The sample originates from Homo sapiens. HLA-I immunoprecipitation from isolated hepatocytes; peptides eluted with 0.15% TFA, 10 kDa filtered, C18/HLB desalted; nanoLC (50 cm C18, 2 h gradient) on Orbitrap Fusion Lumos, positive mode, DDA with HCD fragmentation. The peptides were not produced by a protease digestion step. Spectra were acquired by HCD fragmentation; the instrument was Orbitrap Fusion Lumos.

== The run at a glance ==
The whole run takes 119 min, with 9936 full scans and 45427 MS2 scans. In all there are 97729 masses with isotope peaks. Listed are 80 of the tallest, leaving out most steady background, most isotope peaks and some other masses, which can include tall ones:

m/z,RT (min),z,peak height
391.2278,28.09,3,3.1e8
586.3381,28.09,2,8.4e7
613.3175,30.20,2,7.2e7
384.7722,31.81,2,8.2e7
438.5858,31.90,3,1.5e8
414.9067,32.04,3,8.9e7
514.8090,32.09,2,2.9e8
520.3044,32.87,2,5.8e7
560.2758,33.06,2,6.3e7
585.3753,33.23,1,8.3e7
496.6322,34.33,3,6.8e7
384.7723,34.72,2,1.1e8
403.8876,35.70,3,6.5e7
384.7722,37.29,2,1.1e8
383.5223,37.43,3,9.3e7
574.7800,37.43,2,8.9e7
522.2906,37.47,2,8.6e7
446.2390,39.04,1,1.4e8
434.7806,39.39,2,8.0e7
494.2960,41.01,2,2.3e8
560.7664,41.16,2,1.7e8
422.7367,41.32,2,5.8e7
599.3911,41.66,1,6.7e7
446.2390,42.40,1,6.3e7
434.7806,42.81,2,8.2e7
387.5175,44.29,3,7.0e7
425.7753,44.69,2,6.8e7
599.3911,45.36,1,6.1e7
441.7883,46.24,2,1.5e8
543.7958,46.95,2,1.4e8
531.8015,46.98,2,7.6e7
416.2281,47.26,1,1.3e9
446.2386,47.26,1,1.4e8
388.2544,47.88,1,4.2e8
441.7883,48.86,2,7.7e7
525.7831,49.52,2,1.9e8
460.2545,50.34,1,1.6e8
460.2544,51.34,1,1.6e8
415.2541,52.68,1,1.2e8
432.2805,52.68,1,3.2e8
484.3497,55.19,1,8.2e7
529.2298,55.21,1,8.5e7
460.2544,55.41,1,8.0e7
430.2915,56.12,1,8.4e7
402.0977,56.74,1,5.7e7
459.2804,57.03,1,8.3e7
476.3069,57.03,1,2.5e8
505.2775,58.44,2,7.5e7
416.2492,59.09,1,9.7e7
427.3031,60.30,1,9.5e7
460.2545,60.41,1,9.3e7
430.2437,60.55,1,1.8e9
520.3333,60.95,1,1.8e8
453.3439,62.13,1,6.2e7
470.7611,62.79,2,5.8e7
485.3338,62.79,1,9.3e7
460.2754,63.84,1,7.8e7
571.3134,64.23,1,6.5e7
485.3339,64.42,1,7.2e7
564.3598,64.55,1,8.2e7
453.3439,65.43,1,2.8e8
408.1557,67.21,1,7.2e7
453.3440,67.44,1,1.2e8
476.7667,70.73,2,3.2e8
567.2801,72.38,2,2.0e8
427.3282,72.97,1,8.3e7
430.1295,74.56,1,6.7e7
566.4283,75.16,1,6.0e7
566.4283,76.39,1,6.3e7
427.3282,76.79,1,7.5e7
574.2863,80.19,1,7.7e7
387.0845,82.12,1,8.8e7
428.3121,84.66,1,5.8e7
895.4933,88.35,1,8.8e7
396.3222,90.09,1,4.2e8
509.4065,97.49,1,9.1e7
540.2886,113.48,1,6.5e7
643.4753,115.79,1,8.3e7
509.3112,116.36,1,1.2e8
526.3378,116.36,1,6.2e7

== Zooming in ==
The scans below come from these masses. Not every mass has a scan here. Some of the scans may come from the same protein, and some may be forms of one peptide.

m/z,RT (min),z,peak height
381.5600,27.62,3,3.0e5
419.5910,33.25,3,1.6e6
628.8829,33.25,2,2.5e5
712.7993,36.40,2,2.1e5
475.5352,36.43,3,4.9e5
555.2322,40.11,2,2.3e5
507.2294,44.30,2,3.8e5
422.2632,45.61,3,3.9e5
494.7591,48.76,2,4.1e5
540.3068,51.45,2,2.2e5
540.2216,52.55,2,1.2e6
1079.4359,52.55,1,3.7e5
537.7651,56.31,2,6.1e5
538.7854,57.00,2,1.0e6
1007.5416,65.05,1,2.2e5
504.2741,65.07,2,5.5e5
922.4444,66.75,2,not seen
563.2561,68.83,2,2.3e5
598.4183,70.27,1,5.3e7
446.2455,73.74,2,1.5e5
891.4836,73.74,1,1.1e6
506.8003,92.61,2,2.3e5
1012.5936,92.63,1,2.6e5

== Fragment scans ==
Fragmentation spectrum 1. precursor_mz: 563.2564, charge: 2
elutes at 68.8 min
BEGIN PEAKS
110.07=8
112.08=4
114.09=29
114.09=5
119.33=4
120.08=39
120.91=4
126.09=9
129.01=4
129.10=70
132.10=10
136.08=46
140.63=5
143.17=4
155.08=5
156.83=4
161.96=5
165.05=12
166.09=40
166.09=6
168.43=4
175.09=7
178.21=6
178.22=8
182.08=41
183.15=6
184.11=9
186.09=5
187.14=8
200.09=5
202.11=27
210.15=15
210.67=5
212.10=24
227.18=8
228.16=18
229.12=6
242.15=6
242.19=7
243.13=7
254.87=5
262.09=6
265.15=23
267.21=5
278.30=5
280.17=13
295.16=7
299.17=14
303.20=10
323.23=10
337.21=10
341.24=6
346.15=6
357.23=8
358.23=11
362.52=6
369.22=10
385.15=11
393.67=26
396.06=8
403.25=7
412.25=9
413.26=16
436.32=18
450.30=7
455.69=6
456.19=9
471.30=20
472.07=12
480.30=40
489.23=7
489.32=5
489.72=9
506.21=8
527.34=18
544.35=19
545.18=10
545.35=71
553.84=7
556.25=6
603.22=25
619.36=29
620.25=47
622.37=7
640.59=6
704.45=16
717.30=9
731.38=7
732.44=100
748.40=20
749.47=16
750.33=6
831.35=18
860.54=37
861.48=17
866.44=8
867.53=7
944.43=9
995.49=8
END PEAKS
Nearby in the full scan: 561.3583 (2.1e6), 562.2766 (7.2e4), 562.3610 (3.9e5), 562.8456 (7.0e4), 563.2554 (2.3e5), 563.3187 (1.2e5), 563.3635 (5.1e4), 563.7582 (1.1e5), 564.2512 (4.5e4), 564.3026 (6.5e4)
What each peak is:
y1 +Y 182.08
y2 +L 295.16
b2 +NP 212.10
b5 +FNM[Oxidation] 620.25
b6 +P 717.30
b7 +N 831.35
b8 +L 944.43
y4-NH3 489.23
b4-NH3 456.19
b5-CH4SO 556.25
b5-NH3 603.22
a2 184.11
imm(F) 120.08
imm(Y) 136.08
Leading candidate: NPFNM[Oxidation]PNLY, 0.99
From: Stress-induced-phosphoprotein 1 (STIP1, P31948)

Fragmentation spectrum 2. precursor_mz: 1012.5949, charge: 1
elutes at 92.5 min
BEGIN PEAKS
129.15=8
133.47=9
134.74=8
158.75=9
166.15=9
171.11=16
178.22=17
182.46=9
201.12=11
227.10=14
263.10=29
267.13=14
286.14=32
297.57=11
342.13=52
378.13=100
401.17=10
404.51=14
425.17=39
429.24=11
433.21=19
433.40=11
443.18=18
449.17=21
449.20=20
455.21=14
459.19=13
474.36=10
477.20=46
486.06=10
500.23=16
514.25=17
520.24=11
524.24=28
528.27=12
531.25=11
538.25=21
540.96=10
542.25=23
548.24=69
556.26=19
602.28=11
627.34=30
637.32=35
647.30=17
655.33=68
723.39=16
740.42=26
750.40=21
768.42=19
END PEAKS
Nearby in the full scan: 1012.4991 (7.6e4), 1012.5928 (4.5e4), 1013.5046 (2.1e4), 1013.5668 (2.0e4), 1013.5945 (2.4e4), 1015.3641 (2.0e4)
What each peak is:
b2 +PE 227.10
b3 +D 342.13
b4 +T 443.18
b5 +V 542.25
b6 +L 655.33
b7 +L 768.42
b4-H2O 425.17
b5-H2O 524.24
b6-H2O 637.32
b7-H2O 750.40
a5 514.25
a6 627.34
a7 740.42
DTVL internal 429.24
Leading candidate: PEDTVLLLL, 0.95
From: Alpha-2-antiplasmin (SERPINF2, P08697)

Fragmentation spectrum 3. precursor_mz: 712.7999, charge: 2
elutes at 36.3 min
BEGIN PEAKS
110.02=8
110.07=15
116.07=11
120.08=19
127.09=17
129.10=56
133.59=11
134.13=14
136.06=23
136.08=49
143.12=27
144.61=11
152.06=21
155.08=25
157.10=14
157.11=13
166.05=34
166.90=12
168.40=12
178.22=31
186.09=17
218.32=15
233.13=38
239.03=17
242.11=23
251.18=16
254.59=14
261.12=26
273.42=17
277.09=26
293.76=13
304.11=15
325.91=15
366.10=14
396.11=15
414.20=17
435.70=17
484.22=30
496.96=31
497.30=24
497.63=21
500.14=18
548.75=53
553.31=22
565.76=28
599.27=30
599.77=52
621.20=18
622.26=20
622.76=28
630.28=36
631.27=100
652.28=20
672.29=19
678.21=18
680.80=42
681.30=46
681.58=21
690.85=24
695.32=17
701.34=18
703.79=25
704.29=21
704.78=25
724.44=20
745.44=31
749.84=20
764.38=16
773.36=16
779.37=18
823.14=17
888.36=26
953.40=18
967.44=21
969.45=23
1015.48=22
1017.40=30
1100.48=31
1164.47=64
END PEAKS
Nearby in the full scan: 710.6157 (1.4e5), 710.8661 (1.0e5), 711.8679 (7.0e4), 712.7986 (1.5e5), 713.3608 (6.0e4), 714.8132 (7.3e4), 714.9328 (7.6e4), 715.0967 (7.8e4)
What each peak is:
y1 +M[Oxidation] 166.05
y7 888.36
y8 +E 1017.40
y9 +F 1164.47
y10^2+ +P 631.27
b2 +YP 261.12
b8 1015.48
b9^2+ +D 565.76
b10^2+ +E 630.28
y2-H2O 277.09
y9-CH4SO 1100.48
y10-CH4SO^2+ 599.27
y10-H2O^2+ 622.26
y10-NH3^2+ 622.76
a2 233.13
parent-CH4SO^2+ 680.80
parent-H2O^2+ 703.79
parent-NH3^2+ 704.29
imm(H) 110.07
imm(F) 120.08
imm(Y) 136.08
parent-CH4SO^2+ iso1 681.30
Leading candidate: YPFEARNHDEM[Oxidation], 0.99
From: Intersectin-2 (ITSN2, Q9NZM3)

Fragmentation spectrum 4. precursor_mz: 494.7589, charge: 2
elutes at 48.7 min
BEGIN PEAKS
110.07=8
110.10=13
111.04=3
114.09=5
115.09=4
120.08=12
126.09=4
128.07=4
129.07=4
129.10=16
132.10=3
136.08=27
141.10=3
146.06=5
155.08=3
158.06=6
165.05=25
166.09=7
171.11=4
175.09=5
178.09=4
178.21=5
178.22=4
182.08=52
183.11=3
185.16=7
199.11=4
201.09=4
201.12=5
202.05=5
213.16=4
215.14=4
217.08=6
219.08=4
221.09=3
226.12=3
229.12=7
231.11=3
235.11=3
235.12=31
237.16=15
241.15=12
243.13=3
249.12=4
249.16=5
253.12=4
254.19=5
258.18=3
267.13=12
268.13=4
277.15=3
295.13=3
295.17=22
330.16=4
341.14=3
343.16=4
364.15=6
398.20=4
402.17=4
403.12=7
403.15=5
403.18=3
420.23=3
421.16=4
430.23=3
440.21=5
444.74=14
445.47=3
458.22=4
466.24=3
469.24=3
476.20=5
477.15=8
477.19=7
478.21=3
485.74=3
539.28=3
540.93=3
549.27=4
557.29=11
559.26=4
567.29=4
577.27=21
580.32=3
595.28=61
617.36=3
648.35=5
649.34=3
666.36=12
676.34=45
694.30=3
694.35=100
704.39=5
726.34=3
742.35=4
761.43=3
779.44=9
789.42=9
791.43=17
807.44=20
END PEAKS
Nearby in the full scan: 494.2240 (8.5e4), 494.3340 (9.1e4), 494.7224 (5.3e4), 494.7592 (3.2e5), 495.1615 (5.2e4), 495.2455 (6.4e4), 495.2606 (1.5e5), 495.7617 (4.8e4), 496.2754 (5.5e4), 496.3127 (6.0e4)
What each peak is:
y1 +Y 182.08
y2 +L 295.17
b2 +IT 215.14
b3 +D 330.16
b4 +Q 458.22
b5 +V 557.29
b6 +H 694.35
b7 +L 807.44
y2-H2O 277.15
b4-H2O 440.21
b5-H2O 539.28
b6-H2O 676.34
b7-H2O 789.42
a4 430.23
a6 666.36
a7 779.44
DQV internal 343.16
imm(H) 110.07
imm(Y) 136.08
Leading candidate: ITDQVHLY, 0.85; or ESLNHLLY, 0.05
More than one sequence is compatible with the scan.
From: N-acetyllactosaminide beta-1,3-N-acetylglucosaminyltransferase 2 (B3GNT2, Q9NY97)

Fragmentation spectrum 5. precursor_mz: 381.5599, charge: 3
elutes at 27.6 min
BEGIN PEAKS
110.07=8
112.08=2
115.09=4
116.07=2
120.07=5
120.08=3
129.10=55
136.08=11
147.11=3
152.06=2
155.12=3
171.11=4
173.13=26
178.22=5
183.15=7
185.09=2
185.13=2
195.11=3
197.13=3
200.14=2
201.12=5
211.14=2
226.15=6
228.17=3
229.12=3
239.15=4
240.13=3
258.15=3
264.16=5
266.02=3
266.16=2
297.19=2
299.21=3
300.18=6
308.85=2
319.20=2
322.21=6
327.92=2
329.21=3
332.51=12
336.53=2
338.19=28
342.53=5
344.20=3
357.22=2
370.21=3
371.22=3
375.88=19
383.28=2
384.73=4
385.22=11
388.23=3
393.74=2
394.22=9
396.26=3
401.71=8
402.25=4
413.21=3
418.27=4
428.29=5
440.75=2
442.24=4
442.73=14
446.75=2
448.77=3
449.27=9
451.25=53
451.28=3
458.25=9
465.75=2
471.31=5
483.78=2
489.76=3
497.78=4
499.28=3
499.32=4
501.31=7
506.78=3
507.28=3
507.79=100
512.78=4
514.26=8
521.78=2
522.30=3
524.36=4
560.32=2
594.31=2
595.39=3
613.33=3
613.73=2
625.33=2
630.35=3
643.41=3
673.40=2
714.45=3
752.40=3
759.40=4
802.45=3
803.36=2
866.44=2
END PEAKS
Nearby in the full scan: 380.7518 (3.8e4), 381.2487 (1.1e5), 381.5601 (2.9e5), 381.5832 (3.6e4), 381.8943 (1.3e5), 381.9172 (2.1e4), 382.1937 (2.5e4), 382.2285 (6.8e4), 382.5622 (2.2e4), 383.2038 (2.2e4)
What each peak is:
y3 +RNL 402.25
y4 +V 501.31
y5 +E 630.35
y6 +E 759.40
y7^2+ +R 458.25
y8^2+ +V 507.79
b2 +KV 228.17
b7^2+ 449.27
y2-NH3 229.12
y3-NH3 385.22
y5-NH3 613.33
y8-NH3^2+ 499.28
b2-NH3 211.14
b5-NH3 625.33
b7-NH3^2+ 440.75
b8-NH3^2+ 497.78
parent-NH3^3+ 375.88
VREE internal 514.26
Leading candidate: KVREEVRNL, 0.99
From: Sterile alpha motif domain-containing protein 12 (SAMD12, Q8N8I0)

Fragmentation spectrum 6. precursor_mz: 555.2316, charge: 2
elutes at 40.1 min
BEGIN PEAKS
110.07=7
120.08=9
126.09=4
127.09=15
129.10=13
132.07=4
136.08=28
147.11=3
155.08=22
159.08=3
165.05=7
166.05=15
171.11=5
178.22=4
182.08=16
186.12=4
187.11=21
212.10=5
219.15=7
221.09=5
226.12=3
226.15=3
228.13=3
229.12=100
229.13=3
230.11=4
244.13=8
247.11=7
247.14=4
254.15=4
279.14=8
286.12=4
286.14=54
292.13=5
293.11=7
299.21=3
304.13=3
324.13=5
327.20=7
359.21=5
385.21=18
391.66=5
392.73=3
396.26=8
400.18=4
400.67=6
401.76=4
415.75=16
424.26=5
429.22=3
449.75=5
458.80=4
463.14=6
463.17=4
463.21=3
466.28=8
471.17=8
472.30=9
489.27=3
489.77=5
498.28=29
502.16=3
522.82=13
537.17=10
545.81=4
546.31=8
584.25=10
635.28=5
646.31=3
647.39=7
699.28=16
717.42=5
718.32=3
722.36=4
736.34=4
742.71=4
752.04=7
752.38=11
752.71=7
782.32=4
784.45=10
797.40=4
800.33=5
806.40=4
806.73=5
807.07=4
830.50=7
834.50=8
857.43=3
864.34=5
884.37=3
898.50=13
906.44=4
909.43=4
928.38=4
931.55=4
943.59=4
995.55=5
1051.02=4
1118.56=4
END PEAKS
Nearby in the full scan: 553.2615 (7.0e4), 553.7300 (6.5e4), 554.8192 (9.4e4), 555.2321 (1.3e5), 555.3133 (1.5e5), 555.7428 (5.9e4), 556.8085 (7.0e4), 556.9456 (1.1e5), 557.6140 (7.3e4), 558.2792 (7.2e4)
What each peak is:
y1 +Y 182.08
b3 +DAH 324.13
b4 +M[Oxidation] 471.17
b5 +L 584.25
b6 +D 699.28
b7 +T 800.33
b7^2+ 400.67
b8 +Q 928.38
y2-H2O 292.13
y2-NH3 293.11
b6-CH4SO 635.28
b7-H2O 782.32
b7-H2O^2+ 391.66
a2 159.08
imm(H) 110.07
imm(Y) 136.08
Leading candidate: DAHM[Oxidation]LDTQY, 0.90
From: 3'-5' exoribonuclease HELZ2 (HELZ2, Q9BYK8)
Looks chimeric with: LPNHRVLIM[Oxidation], 2+, precursor 554.82. Ions: y1 166.05, y2 279.14, y5 647.39, b6 717.42, y6 784.45, b7 830.50, y7 898.50, b8 943.59, y8 995.55

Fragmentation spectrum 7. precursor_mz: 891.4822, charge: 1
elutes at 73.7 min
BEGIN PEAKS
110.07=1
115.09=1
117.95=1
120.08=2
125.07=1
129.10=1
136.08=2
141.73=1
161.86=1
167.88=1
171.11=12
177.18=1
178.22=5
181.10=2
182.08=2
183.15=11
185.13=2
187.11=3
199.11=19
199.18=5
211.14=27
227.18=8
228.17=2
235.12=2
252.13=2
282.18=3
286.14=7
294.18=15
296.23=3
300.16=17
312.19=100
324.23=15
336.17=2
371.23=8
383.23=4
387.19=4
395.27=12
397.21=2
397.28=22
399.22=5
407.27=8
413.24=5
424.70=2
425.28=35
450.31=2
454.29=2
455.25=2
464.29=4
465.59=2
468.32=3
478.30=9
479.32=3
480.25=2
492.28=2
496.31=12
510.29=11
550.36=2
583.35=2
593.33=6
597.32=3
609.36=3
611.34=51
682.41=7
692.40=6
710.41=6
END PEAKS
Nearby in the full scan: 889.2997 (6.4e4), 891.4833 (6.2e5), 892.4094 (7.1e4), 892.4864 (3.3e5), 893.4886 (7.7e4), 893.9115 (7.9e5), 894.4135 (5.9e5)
What each peak is:
y1 +Y 182.08
b2 +TP 199.11
b3 +L 312.19
b4 +I 425.28
b5 +A 496.31
b6 +D 611.34
b7 +V 710.41
b4-H2O 407.27
b5-H2O 478.30
b6-H2O 593.33
b7-H2O 692.40
a2 171.11
a4 397.28
a5 468.32
a6 583.35
a7 682.41
PL-CO internal 183.15
IA internal 185.13
LI-CO internal 199.18
PL internal 211.14
LI internal 227.18
ADV internal 286.14
IAD internal 300.16
PLI internal 324.23
PLIA internal 395.27
IADV internal 399.22
LIAD internal 413.24
PLIAD internal 510.29
PLIADV internal 609.36
imm(Y) 136.08
Leading candidate: TPLIADVY, 0.99
From: N-acylethanolamine-hydrolyzing acid amidase (NAAA, Q02083)

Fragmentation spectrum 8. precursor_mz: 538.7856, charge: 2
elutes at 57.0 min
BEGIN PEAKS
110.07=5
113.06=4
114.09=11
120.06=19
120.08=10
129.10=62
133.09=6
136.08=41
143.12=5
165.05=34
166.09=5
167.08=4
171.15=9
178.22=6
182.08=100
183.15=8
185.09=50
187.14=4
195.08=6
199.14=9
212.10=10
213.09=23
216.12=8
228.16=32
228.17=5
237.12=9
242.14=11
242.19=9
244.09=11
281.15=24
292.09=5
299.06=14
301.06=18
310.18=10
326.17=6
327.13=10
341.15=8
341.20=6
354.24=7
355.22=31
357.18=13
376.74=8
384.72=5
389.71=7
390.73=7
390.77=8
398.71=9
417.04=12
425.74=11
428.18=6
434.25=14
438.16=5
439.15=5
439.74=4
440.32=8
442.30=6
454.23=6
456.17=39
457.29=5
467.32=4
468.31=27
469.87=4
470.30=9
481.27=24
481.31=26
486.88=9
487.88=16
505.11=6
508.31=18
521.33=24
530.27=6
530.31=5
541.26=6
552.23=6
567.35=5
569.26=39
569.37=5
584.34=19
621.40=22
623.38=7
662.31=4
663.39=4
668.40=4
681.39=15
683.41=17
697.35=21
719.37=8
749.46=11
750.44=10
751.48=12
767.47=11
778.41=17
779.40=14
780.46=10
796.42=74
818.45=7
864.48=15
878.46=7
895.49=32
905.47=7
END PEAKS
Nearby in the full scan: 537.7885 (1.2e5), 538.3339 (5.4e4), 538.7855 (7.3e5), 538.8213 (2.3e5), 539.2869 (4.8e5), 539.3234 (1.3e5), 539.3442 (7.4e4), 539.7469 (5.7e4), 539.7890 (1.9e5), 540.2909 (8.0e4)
What each peak is:
y1 +Y 182.08
y2 +V 281.15
y4 +KV 508.31
y5 +I 621.40
y6 +E 750.44
y7 +N 864.48
y8^2+ +P 481.27
b2 +DP 213.09
b3 +N 327.13
b4 +E 456.17
b5 +I 569.26
b6 +K 697.35
b7 +V 796.42
b7^2+ 398.71
b8 +V 895.49
b2-H2O 195.08
b4-H2O 438.16
b4-NH3 439.15
b5-NH3 552.23
b7-H2O 778.41
b7-NH3 779.40
b7-H2O^2+ 389.71
b8-NH3 878.46
b8-NH3^2+ 439.74
a2 185.09
a4 428.18
a5 541.26
parent-NH3^2+ 530.27
VV-CO internal 171.15
VV internal 199.14
PN internal 212.10
KV internal 228.17
IK internal 242.19
NE internal 244.09
PNE internal 341.15
NEI internal 357.18
IKVV internal 440.32
PNEI internal 454.23
EIKV internal 470.30
PNEIKV internal 681.39
imm(Y) 136.08
Leading candidate: DPNEIKVVY, 0.99
From: Large ribosomal subunit protein uL11 (RPL12, P30050)

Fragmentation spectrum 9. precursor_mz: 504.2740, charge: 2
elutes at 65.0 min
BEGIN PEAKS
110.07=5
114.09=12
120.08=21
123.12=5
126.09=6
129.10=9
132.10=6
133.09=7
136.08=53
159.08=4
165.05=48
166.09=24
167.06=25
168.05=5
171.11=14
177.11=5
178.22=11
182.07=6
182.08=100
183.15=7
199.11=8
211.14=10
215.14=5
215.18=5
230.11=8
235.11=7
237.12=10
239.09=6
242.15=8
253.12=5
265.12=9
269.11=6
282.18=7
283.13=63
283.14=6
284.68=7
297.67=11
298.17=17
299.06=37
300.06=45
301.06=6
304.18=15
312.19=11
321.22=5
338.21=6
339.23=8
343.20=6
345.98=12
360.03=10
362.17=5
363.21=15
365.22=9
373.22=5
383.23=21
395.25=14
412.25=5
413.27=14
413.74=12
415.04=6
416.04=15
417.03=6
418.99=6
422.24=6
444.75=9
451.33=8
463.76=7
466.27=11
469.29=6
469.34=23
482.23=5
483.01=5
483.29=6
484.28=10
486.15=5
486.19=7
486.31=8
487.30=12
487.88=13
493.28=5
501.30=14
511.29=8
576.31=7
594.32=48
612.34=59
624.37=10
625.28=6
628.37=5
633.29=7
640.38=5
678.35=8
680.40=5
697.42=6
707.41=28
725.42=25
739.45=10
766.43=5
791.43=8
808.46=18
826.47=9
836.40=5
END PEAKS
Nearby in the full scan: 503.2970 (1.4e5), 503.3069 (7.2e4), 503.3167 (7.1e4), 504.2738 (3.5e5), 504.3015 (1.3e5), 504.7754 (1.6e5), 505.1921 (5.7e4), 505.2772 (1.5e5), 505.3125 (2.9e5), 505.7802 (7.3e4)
What each peak is:
y1 +Y 182.08
y2 +T 283.13
b2 +TP 199.11
b3 +L 312.19
b4 +A 383.23
b5 +T 484.28
b6 +Q 612.34
b7 +L 725.42
b8 +T 826.47
y2-H2O 265.12
y6-H2O 678.35
y7-H2O 791.43
b4-H2O 365.22
b5-H2O 466.27
b6-H2O 594.32
b7-H2O 707.41
b8-H2O 808.46
a2 171.11
a7 697.42
PLA internal 282.18
TQL internal 343.20
PLATQ internal 511.29
PLATQL internal 624.37
imm(Y) 136.08
Leading candidate: TPLATQLTY, 0.99
From: Vacuolar protein sorting-associated protein 33A (VPS33A, Q96AX1)

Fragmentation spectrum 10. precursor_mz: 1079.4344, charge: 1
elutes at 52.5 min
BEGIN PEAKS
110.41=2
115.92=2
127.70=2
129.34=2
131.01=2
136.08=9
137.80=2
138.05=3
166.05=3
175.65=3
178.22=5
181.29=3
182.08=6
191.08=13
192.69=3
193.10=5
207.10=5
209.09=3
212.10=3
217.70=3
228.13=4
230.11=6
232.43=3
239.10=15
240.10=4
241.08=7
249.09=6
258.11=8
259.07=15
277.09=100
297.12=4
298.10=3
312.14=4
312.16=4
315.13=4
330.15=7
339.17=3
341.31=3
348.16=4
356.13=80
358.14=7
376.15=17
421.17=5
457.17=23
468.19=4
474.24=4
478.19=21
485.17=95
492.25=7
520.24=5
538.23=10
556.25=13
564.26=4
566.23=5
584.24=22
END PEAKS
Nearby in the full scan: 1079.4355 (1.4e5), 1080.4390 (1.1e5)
What each peak is:
y1 +Y 182.08
y2 +G 239.10
b2 +[Gln->pyro-Glu]-QP 209.09
b3 +M[Oxidation] 356.13
b4 +E 485.17
b5 +V 584.24
y4-H2O 478.19
b4-CH4SO 421.17
b5-CH4SO 520.24
b5-H2O 566.23
a4 457.17
a5 556.25
VQ internal 228.13
QE-CO internal 230.11
QE-H2O internal 240.10
M[Oxidation]E-CO internal 249.09
QE internal 258.11
M[Oxidation]E-H2O internal 259.07
M[Oxidation]E internal 277.09
QEG-H2O internal 297.12
QEG internal 315.13
M[Oxidation]EV-H2O internal 358.14
M[Oxidation]EV internal 376.15
imm(Y) 136.08
Leading candidate: [Gln->pyro-Glu]-QPM[Oxidation]EVQEGY, 0.99
From: Transcription intermediary factor 1-beta (TRIM28, Q13263)

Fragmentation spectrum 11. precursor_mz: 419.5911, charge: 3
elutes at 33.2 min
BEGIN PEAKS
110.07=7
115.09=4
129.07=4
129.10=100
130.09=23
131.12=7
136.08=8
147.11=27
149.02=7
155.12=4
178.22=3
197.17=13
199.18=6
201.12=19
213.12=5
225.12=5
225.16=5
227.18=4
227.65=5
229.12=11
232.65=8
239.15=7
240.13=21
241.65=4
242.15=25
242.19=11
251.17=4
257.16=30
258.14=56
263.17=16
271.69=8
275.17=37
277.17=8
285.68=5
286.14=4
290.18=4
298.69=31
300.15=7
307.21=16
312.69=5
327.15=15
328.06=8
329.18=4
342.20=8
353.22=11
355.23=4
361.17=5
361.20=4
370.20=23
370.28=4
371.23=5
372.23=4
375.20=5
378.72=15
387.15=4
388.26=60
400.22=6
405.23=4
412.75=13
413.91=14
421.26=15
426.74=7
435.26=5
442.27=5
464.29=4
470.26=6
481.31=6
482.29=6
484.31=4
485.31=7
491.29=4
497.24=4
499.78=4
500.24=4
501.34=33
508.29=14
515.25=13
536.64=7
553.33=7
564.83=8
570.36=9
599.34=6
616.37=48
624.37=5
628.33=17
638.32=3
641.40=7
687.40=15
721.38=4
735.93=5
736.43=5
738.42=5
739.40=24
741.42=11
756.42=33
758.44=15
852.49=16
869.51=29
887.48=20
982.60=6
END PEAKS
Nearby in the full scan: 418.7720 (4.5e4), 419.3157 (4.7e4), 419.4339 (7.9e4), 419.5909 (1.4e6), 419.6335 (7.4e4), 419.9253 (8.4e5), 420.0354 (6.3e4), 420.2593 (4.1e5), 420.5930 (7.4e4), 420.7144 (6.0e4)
What each peak is:
y1 +K 147.11
y2 +Q 275.17
y3 +I 388.26
y4 +I 501.34
y4^2+ 251.17
y5 +D 616.37
y6 +A 687.40
y7 +A 758.44
y8 +E 887.48
y9^2+ +K 508.29
y10^2+ +I 564.83
b2 +KI 242.19
b3 +K 370.28
b5 +EA 570.36
b5^2+ 285.68
b6 +A 641.40
b7 +D 756.42
b7^2+ 378.72
b8 +I 869.51
b8^2+ 435.26
b9 +I 982.60
y1-H2O 129.10
y1-NH3 130.09
y2-H2O 257.16
y2-NH3 258.14
y3-NH3 371.23
y4-NH3 484.31
y5-NH3 599.34
y7-NH3 741.42
y9-NH3^2+ 499.78
b2-NH3 225.16
b4-H2O 481.31
b4-NH3 482.29
b4-NH3^2+ 241.65
b5-NH3 553.33
b5-NH3^2+ 277.17
b6-NH3 624.37
b6-NH3^2+ 312.69
b7-H2O 738.42
b7-NH3 739.40
b7-NH3^2+ 370.20
b8-NH3 852.49
b8-NH3^2+ 426.74
parent-NH3^3+ 413.91
II-CO internal 199.18
DI-CO internal 201.12
II internal 227.18
DI internal 229.12
IQ internal 242.15
ADI internal 300.15
KEA internal 329.18
DII internal 342.20
IIQ internal 355.23
EAAD internal 387.15
KEAA internal 400.22
IKEA internal 442.27
DIIQ internal 470.26
Leading candidate: KIKEAADIIQK, 0.99
From: Exocyst complex component 5 (EXOC5, O00471)

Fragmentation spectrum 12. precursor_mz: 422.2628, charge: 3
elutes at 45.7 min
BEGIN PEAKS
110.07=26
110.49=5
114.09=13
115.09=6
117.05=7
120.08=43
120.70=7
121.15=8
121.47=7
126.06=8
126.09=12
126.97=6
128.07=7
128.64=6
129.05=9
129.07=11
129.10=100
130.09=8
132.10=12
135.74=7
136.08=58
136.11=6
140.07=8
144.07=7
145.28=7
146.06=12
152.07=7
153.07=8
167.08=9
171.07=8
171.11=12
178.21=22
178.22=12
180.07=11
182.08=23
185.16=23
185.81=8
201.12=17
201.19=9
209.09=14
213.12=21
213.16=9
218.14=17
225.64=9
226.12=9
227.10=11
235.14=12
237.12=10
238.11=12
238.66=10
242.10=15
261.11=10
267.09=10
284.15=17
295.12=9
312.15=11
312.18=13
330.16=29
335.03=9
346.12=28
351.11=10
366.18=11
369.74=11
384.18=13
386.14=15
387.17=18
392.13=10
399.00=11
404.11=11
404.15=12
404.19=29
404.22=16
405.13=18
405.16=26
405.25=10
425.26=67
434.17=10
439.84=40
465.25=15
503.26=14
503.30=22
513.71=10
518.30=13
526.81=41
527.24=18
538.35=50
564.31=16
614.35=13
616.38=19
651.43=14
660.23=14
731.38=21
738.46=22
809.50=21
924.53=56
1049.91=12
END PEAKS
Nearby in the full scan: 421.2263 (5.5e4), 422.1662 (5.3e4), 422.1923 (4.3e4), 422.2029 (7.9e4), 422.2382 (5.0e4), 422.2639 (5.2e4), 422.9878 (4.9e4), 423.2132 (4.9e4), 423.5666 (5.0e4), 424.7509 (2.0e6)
What each peak is:
y1 +L 132.10
y3 +HR 425.26
y4 +I 538.35
y5 +I 651.43
y6 +S 738.46
y6^2+ 369.74
y7 +A 809.50
y7^2+ 405.25
y8 +D 924.53
y9^2+ +K 526.81
b2 +IV 213.16
b6 614.35
y1-H2O 114.09
y9-NH3^2+ 518.30
a2 185.16
imm(H) 110.07
Leading candidate: IVKDASIIHRL, 0.99
From: DENN domain-containing protein 3 (DENND3, A2RUS2)

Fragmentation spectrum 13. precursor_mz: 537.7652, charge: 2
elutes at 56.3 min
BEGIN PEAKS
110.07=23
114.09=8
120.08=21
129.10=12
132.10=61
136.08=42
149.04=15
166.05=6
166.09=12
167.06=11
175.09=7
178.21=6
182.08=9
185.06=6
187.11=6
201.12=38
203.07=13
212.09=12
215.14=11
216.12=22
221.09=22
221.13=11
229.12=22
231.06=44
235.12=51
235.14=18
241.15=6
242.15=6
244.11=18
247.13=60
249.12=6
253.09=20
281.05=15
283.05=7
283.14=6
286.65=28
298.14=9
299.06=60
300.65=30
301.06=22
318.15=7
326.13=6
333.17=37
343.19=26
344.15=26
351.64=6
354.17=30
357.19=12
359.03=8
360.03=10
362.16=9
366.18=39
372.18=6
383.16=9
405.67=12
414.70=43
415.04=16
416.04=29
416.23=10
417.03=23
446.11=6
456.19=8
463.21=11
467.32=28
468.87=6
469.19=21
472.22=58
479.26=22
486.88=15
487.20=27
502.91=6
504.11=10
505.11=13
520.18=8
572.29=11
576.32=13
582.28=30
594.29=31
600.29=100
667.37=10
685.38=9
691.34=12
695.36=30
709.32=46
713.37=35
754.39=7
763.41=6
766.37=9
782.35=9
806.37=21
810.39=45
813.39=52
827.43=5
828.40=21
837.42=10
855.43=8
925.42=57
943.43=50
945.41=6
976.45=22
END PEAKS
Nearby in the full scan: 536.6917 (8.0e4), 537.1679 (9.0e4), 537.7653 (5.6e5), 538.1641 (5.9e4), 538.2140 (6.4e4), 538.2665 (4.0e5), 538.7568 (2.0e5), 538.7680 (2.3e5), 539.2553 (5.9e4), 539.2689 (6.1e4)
What each peak is:
y1 +I 132.10
y2 +D 247.13
y3 +D 362.16
b2 +HP 235.12
b3 +H 372.18
b4 +D 487.20
b4^2+ 244.11
b5 +I 600.29
b5^2+ 300.65
b6 +I 713.37
b6^2+ 357.19
b7 +D 828.40
b7^2+ 414.70
b8 +D 943.43
b8^2+ 472.22
y1-H2O 114.09
y2-H2O 229.12
y3-H2O 344.15
b3-H2O 354.17
b4-H2O 469.19
b5-H2O 582.28
b6-H2O 695.36
b7-H2O 810.39
b8-H2O 925.42
b8-H2O^2+ 463.21
a5 572.29
a6 685.38
DD-CO internal 203.07
DD internal 231.06
HD internal 253.09
HDI internal 366.18
HDII internal 479.26
PHDII internal 576.32
PHDIID internal 691.34
imm(H) 110.07
Leading candidate: HPHDIIDDI, 0.99
From: Large ribosomal subunit protein uL11 (RPL12, P30050)

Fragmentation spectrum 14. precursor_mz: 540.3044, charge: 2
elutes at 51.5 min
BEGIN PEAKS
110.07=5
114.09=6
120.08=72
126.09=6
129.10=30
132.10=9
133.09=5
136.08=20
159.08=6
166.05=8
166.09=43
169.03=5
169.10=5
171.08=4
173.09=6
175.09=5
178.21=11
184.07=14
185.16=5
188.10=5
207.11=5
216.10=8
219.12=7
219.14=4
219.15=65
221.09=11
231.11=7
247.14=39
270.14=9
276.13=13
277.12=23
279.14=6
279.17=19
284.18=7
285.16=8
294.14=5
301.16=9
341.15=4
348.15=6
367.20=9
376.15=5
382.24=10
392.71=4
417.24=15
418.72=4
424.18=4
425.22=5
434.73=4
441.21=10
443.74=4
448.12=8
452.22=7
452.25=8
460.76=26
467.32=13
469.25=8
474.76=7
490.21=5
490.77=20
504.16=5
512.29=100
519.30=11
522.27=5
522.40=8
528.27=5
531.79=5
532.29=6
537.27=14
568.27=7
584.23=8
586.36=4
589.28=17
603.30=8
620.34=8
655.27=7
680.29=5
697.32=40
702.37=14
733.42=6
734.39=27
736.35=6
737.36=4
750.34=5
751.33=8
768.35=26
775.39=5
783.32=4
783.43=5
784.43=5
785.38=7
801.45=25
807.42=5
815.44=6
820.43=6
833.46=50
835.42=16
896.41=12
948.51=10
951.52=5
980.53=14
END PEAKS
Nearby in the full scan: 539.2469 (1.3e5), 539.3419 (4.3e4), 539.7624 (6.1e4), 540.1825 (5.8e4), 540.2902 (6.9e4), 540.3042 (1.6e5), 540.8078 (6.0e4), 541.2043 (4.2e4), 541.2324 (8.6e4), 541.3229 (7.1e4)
What each peak is:
y1 +L 132.10
y3 +HI 382.24
y4 +H 519.30
y5 +T 620.34
y6 +N 734.39
y7 +V 833.46
y7^2+ 417.24
y8 +F 980.53
y8^2+ 490.77
b2 +VF 247.14
b7 835.42
b8 +I 948.51
b8^2+ 474.76
y1-H2O 114.09
y7-H2O 815.44
a2 219.15
a7 807.42
parent-NH3^2+ 531.79
VNTH internal 452.22
NTHH internal 490.21
imm(H) 110.07
imm(F) 120.08
parent-NH3^2+ iso1 532.29
Leading candidate: VFVNTHHIL, 0.99
From: N-acetyllactosaminide beta-1,3-N-acetylglucosaminyltransferase 2 (B3GNT2, Q9NY97)

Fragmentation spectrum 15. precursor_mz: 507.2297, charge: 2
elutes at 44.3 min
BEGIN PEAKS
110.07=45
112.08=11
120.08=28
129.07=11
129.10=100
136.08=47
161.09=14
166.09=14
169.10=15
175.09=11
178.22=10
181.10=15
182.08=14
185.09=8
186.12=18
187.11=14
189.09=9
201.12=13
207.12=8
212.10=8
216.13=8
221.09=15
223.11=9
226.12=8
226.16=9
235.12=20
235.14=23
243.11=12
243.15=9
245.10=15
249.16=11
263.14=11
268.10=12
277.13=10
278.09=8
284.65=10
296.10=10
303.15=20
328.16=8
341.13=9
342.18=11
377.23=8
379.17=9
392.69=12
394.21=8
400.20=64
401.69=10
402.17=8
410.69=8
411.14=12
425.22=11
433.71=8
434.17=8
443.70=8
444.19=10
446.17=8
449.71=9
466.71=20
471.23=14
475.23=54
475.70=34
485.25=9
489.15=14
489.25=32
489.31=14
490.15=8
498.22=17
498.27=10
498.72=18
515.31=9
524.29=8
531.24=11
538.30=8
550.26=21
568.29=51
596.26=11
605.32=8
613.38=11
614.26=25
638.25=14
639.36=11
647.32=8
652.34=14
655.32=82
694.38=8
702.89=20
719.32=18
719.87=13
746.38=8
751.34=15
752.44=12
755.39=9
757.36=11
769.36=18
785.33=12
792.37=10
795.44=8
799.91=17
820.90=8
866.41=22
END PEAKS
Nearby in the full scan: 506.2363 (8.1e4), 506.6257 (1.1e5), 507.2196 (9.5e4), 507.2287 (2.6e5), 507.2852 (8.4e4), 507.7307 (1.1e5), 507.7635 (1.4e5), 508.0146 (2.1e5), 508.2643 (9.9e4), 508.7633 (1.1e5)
What each peak is:
y1 +F 166.09
y2 +H 303.15
y3 +P 400.20
y4 +A 471.23
y5 +P 568.29
y5^2+ 284.65
y6 +S 655.32
y6^2+ 328.16
y7 +N 769.36
y8 +P 866.41
y8^2+ 433.71
b2 +M[Oxidation]P 245.10
b4 +NS 446.17
b6 +PA 614.26
b2-CH4SO 181.10
b3-H2O 341.13
b6-CH4SO 550.26
b6-H2O 596.26
b7-CH4SO 647.32
parent-CH4SO^2+ 475.23
parent-H2O^2+ 498.22
parent-NH3^2+ 498.72
imm(H) 110.07
imm(F) 120.08
Leading candidate: M[Oxidation]PNSPAPHF, 0.99
From: Beta/gamma crystallin domain-containing protein 1 (CRYBG1, Q9Y4K1)

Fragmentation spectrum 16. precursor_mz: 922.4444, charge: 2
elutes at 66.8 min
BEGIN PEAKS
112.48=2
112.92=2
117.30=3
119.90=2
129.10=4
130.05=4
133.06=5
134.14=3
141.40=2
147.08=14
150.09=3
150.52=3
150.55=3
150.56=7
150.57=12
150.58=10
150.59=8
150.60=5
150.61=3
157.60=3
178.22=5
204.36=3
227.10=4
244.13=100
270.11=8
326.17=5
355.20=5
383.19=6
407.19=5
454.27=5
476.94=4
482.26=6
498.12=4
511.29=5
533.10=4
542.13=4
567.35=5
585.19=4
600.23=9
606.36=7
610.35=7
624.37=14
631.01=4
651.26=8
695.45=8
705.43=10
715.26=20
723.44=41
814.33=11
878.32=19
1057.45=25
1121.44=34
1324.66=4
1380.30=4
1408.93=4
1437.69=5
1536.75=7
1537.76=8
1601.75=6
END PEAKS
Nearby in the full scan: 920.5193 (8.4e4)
What each peak is:
y1 +Q 147.08
y2 +P 244.13
y3 +Y 407.19
y5 +ED 651.26
y9 1121.44
b3 +GPD 270.11
b4 +L 383.19
b5 +K 511.29
b6 +L 624.37
b7 +V 723.44
b13 1437.69
y1-NH3 130.05
y2-NH3 227.10
y9-CH4SO 1057.45
b6-H2O 606.36
b7-H2O 705.43
b14-CH4SO 1536.75
a4 355.20
a7 695.45
PDL internal 326.17
PDLK internal 454.27
PDLKL internal 567.35
PPM[Oxidation]EE internal 600.23
PPM[Oxidation]EED internal 715.26
b14-CH4SO iso1 1537.76
Leading candidate: GPDLKLVPPM[Oxidation]EEDYPQ, 0.99
From: Alpha-2-antiplasmin (SERPINF2, P08697)

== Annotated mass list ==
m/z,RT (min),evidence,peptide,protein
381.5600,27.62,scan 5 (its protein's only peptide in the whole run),KVREEVRNL,SAMD12 (rests on one peptide)
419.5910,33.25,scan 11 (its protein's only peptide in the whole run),KIKEAADIIQK,EXOC5 (rests on one peptide)
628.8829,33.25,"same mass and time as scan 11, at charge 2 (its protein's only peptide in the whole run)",KIKEAADIIQK,EXOC5 (rests on one peptide)
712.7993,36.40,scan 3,YPFEARNHDEM[Oxidation],ITSN2
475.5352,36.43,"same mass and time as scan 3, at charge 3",YPFEARNHDEM[Oxidation],ITSN2
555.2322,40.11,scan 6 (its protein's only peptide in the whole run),DAHM[Oxidation]LDTQY,HELZ2 (rests on one peptide)
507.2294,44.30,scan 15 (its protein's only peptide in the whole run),M[Oxidation]PNSPAPHF,CRYBG1 (rests on one peptide)
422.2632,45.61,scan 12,IVKDASIIHRL,DENND3
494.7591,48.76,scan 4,ITDQVHLY,B3GNT2
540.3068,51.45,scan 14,VFVNTHHIL,B3GNT2
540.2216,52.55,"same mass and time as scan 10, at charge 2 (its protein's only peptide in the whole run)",[Gln->pyro-Glu]-QPM[Oxidation]EVQEGY,TRIM28 (rests on one peptide)
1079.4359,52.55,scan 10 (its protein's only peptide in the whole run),[Gln->pyro-Glu]-QPM[Oxidation]EVQEGY,TRIM28 (rests on one peptide)
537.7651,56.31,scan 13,HPHDIIDDI,RPL12
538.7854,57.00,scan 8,DPNEIKVVY,RPL12
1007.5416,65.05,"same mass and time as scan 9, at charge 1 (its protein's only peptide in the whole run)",TPLATQLTY,VPS33A (rests on one peptide)
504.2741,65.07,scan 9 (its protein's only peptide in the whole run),TPLATQLTY,VPS33A (rests on one peptide)
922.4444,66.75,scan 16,GPDLKLVPPM[Oxidation]EEDYPQ,SERPINF2
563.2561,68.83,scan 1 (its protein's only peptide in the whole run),NPFNM[Oxidation]PNLY,STIP1 (rests on one peptide)
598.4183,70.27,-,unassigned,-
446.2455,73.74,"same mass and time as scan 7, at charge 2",TPLIADVY,NAAA
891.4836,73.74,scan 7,TPLIADVY,NAAA
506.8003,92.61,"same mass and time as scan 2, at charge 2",PEDTVLLLL,SERPINF2
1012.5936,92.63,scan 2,PEDTVLLLL,SERPINF2

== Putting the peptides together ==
- Scans 2 and 16: 2 peptides of Alpha-2-antiplasmin (SERPINF2, P08697). These scans cover residues 224-232 and 471-486 of its 491 residues.
- Scans 4 and 14: 2 peptides of N-acetyllactosaminide beta-1,3-N-acetylglucosaminyltransferase 2 (B3GNT2, Q9NY97). These scans cover residues 248-256 and 322-329 of its 397 residues.
- Scans 8 and 13: 2 peptides of Large ribosomal subunit protein uL11 (RPL12, P30050). These scans cover residues 6-14 and 147-155 of its 165 residues.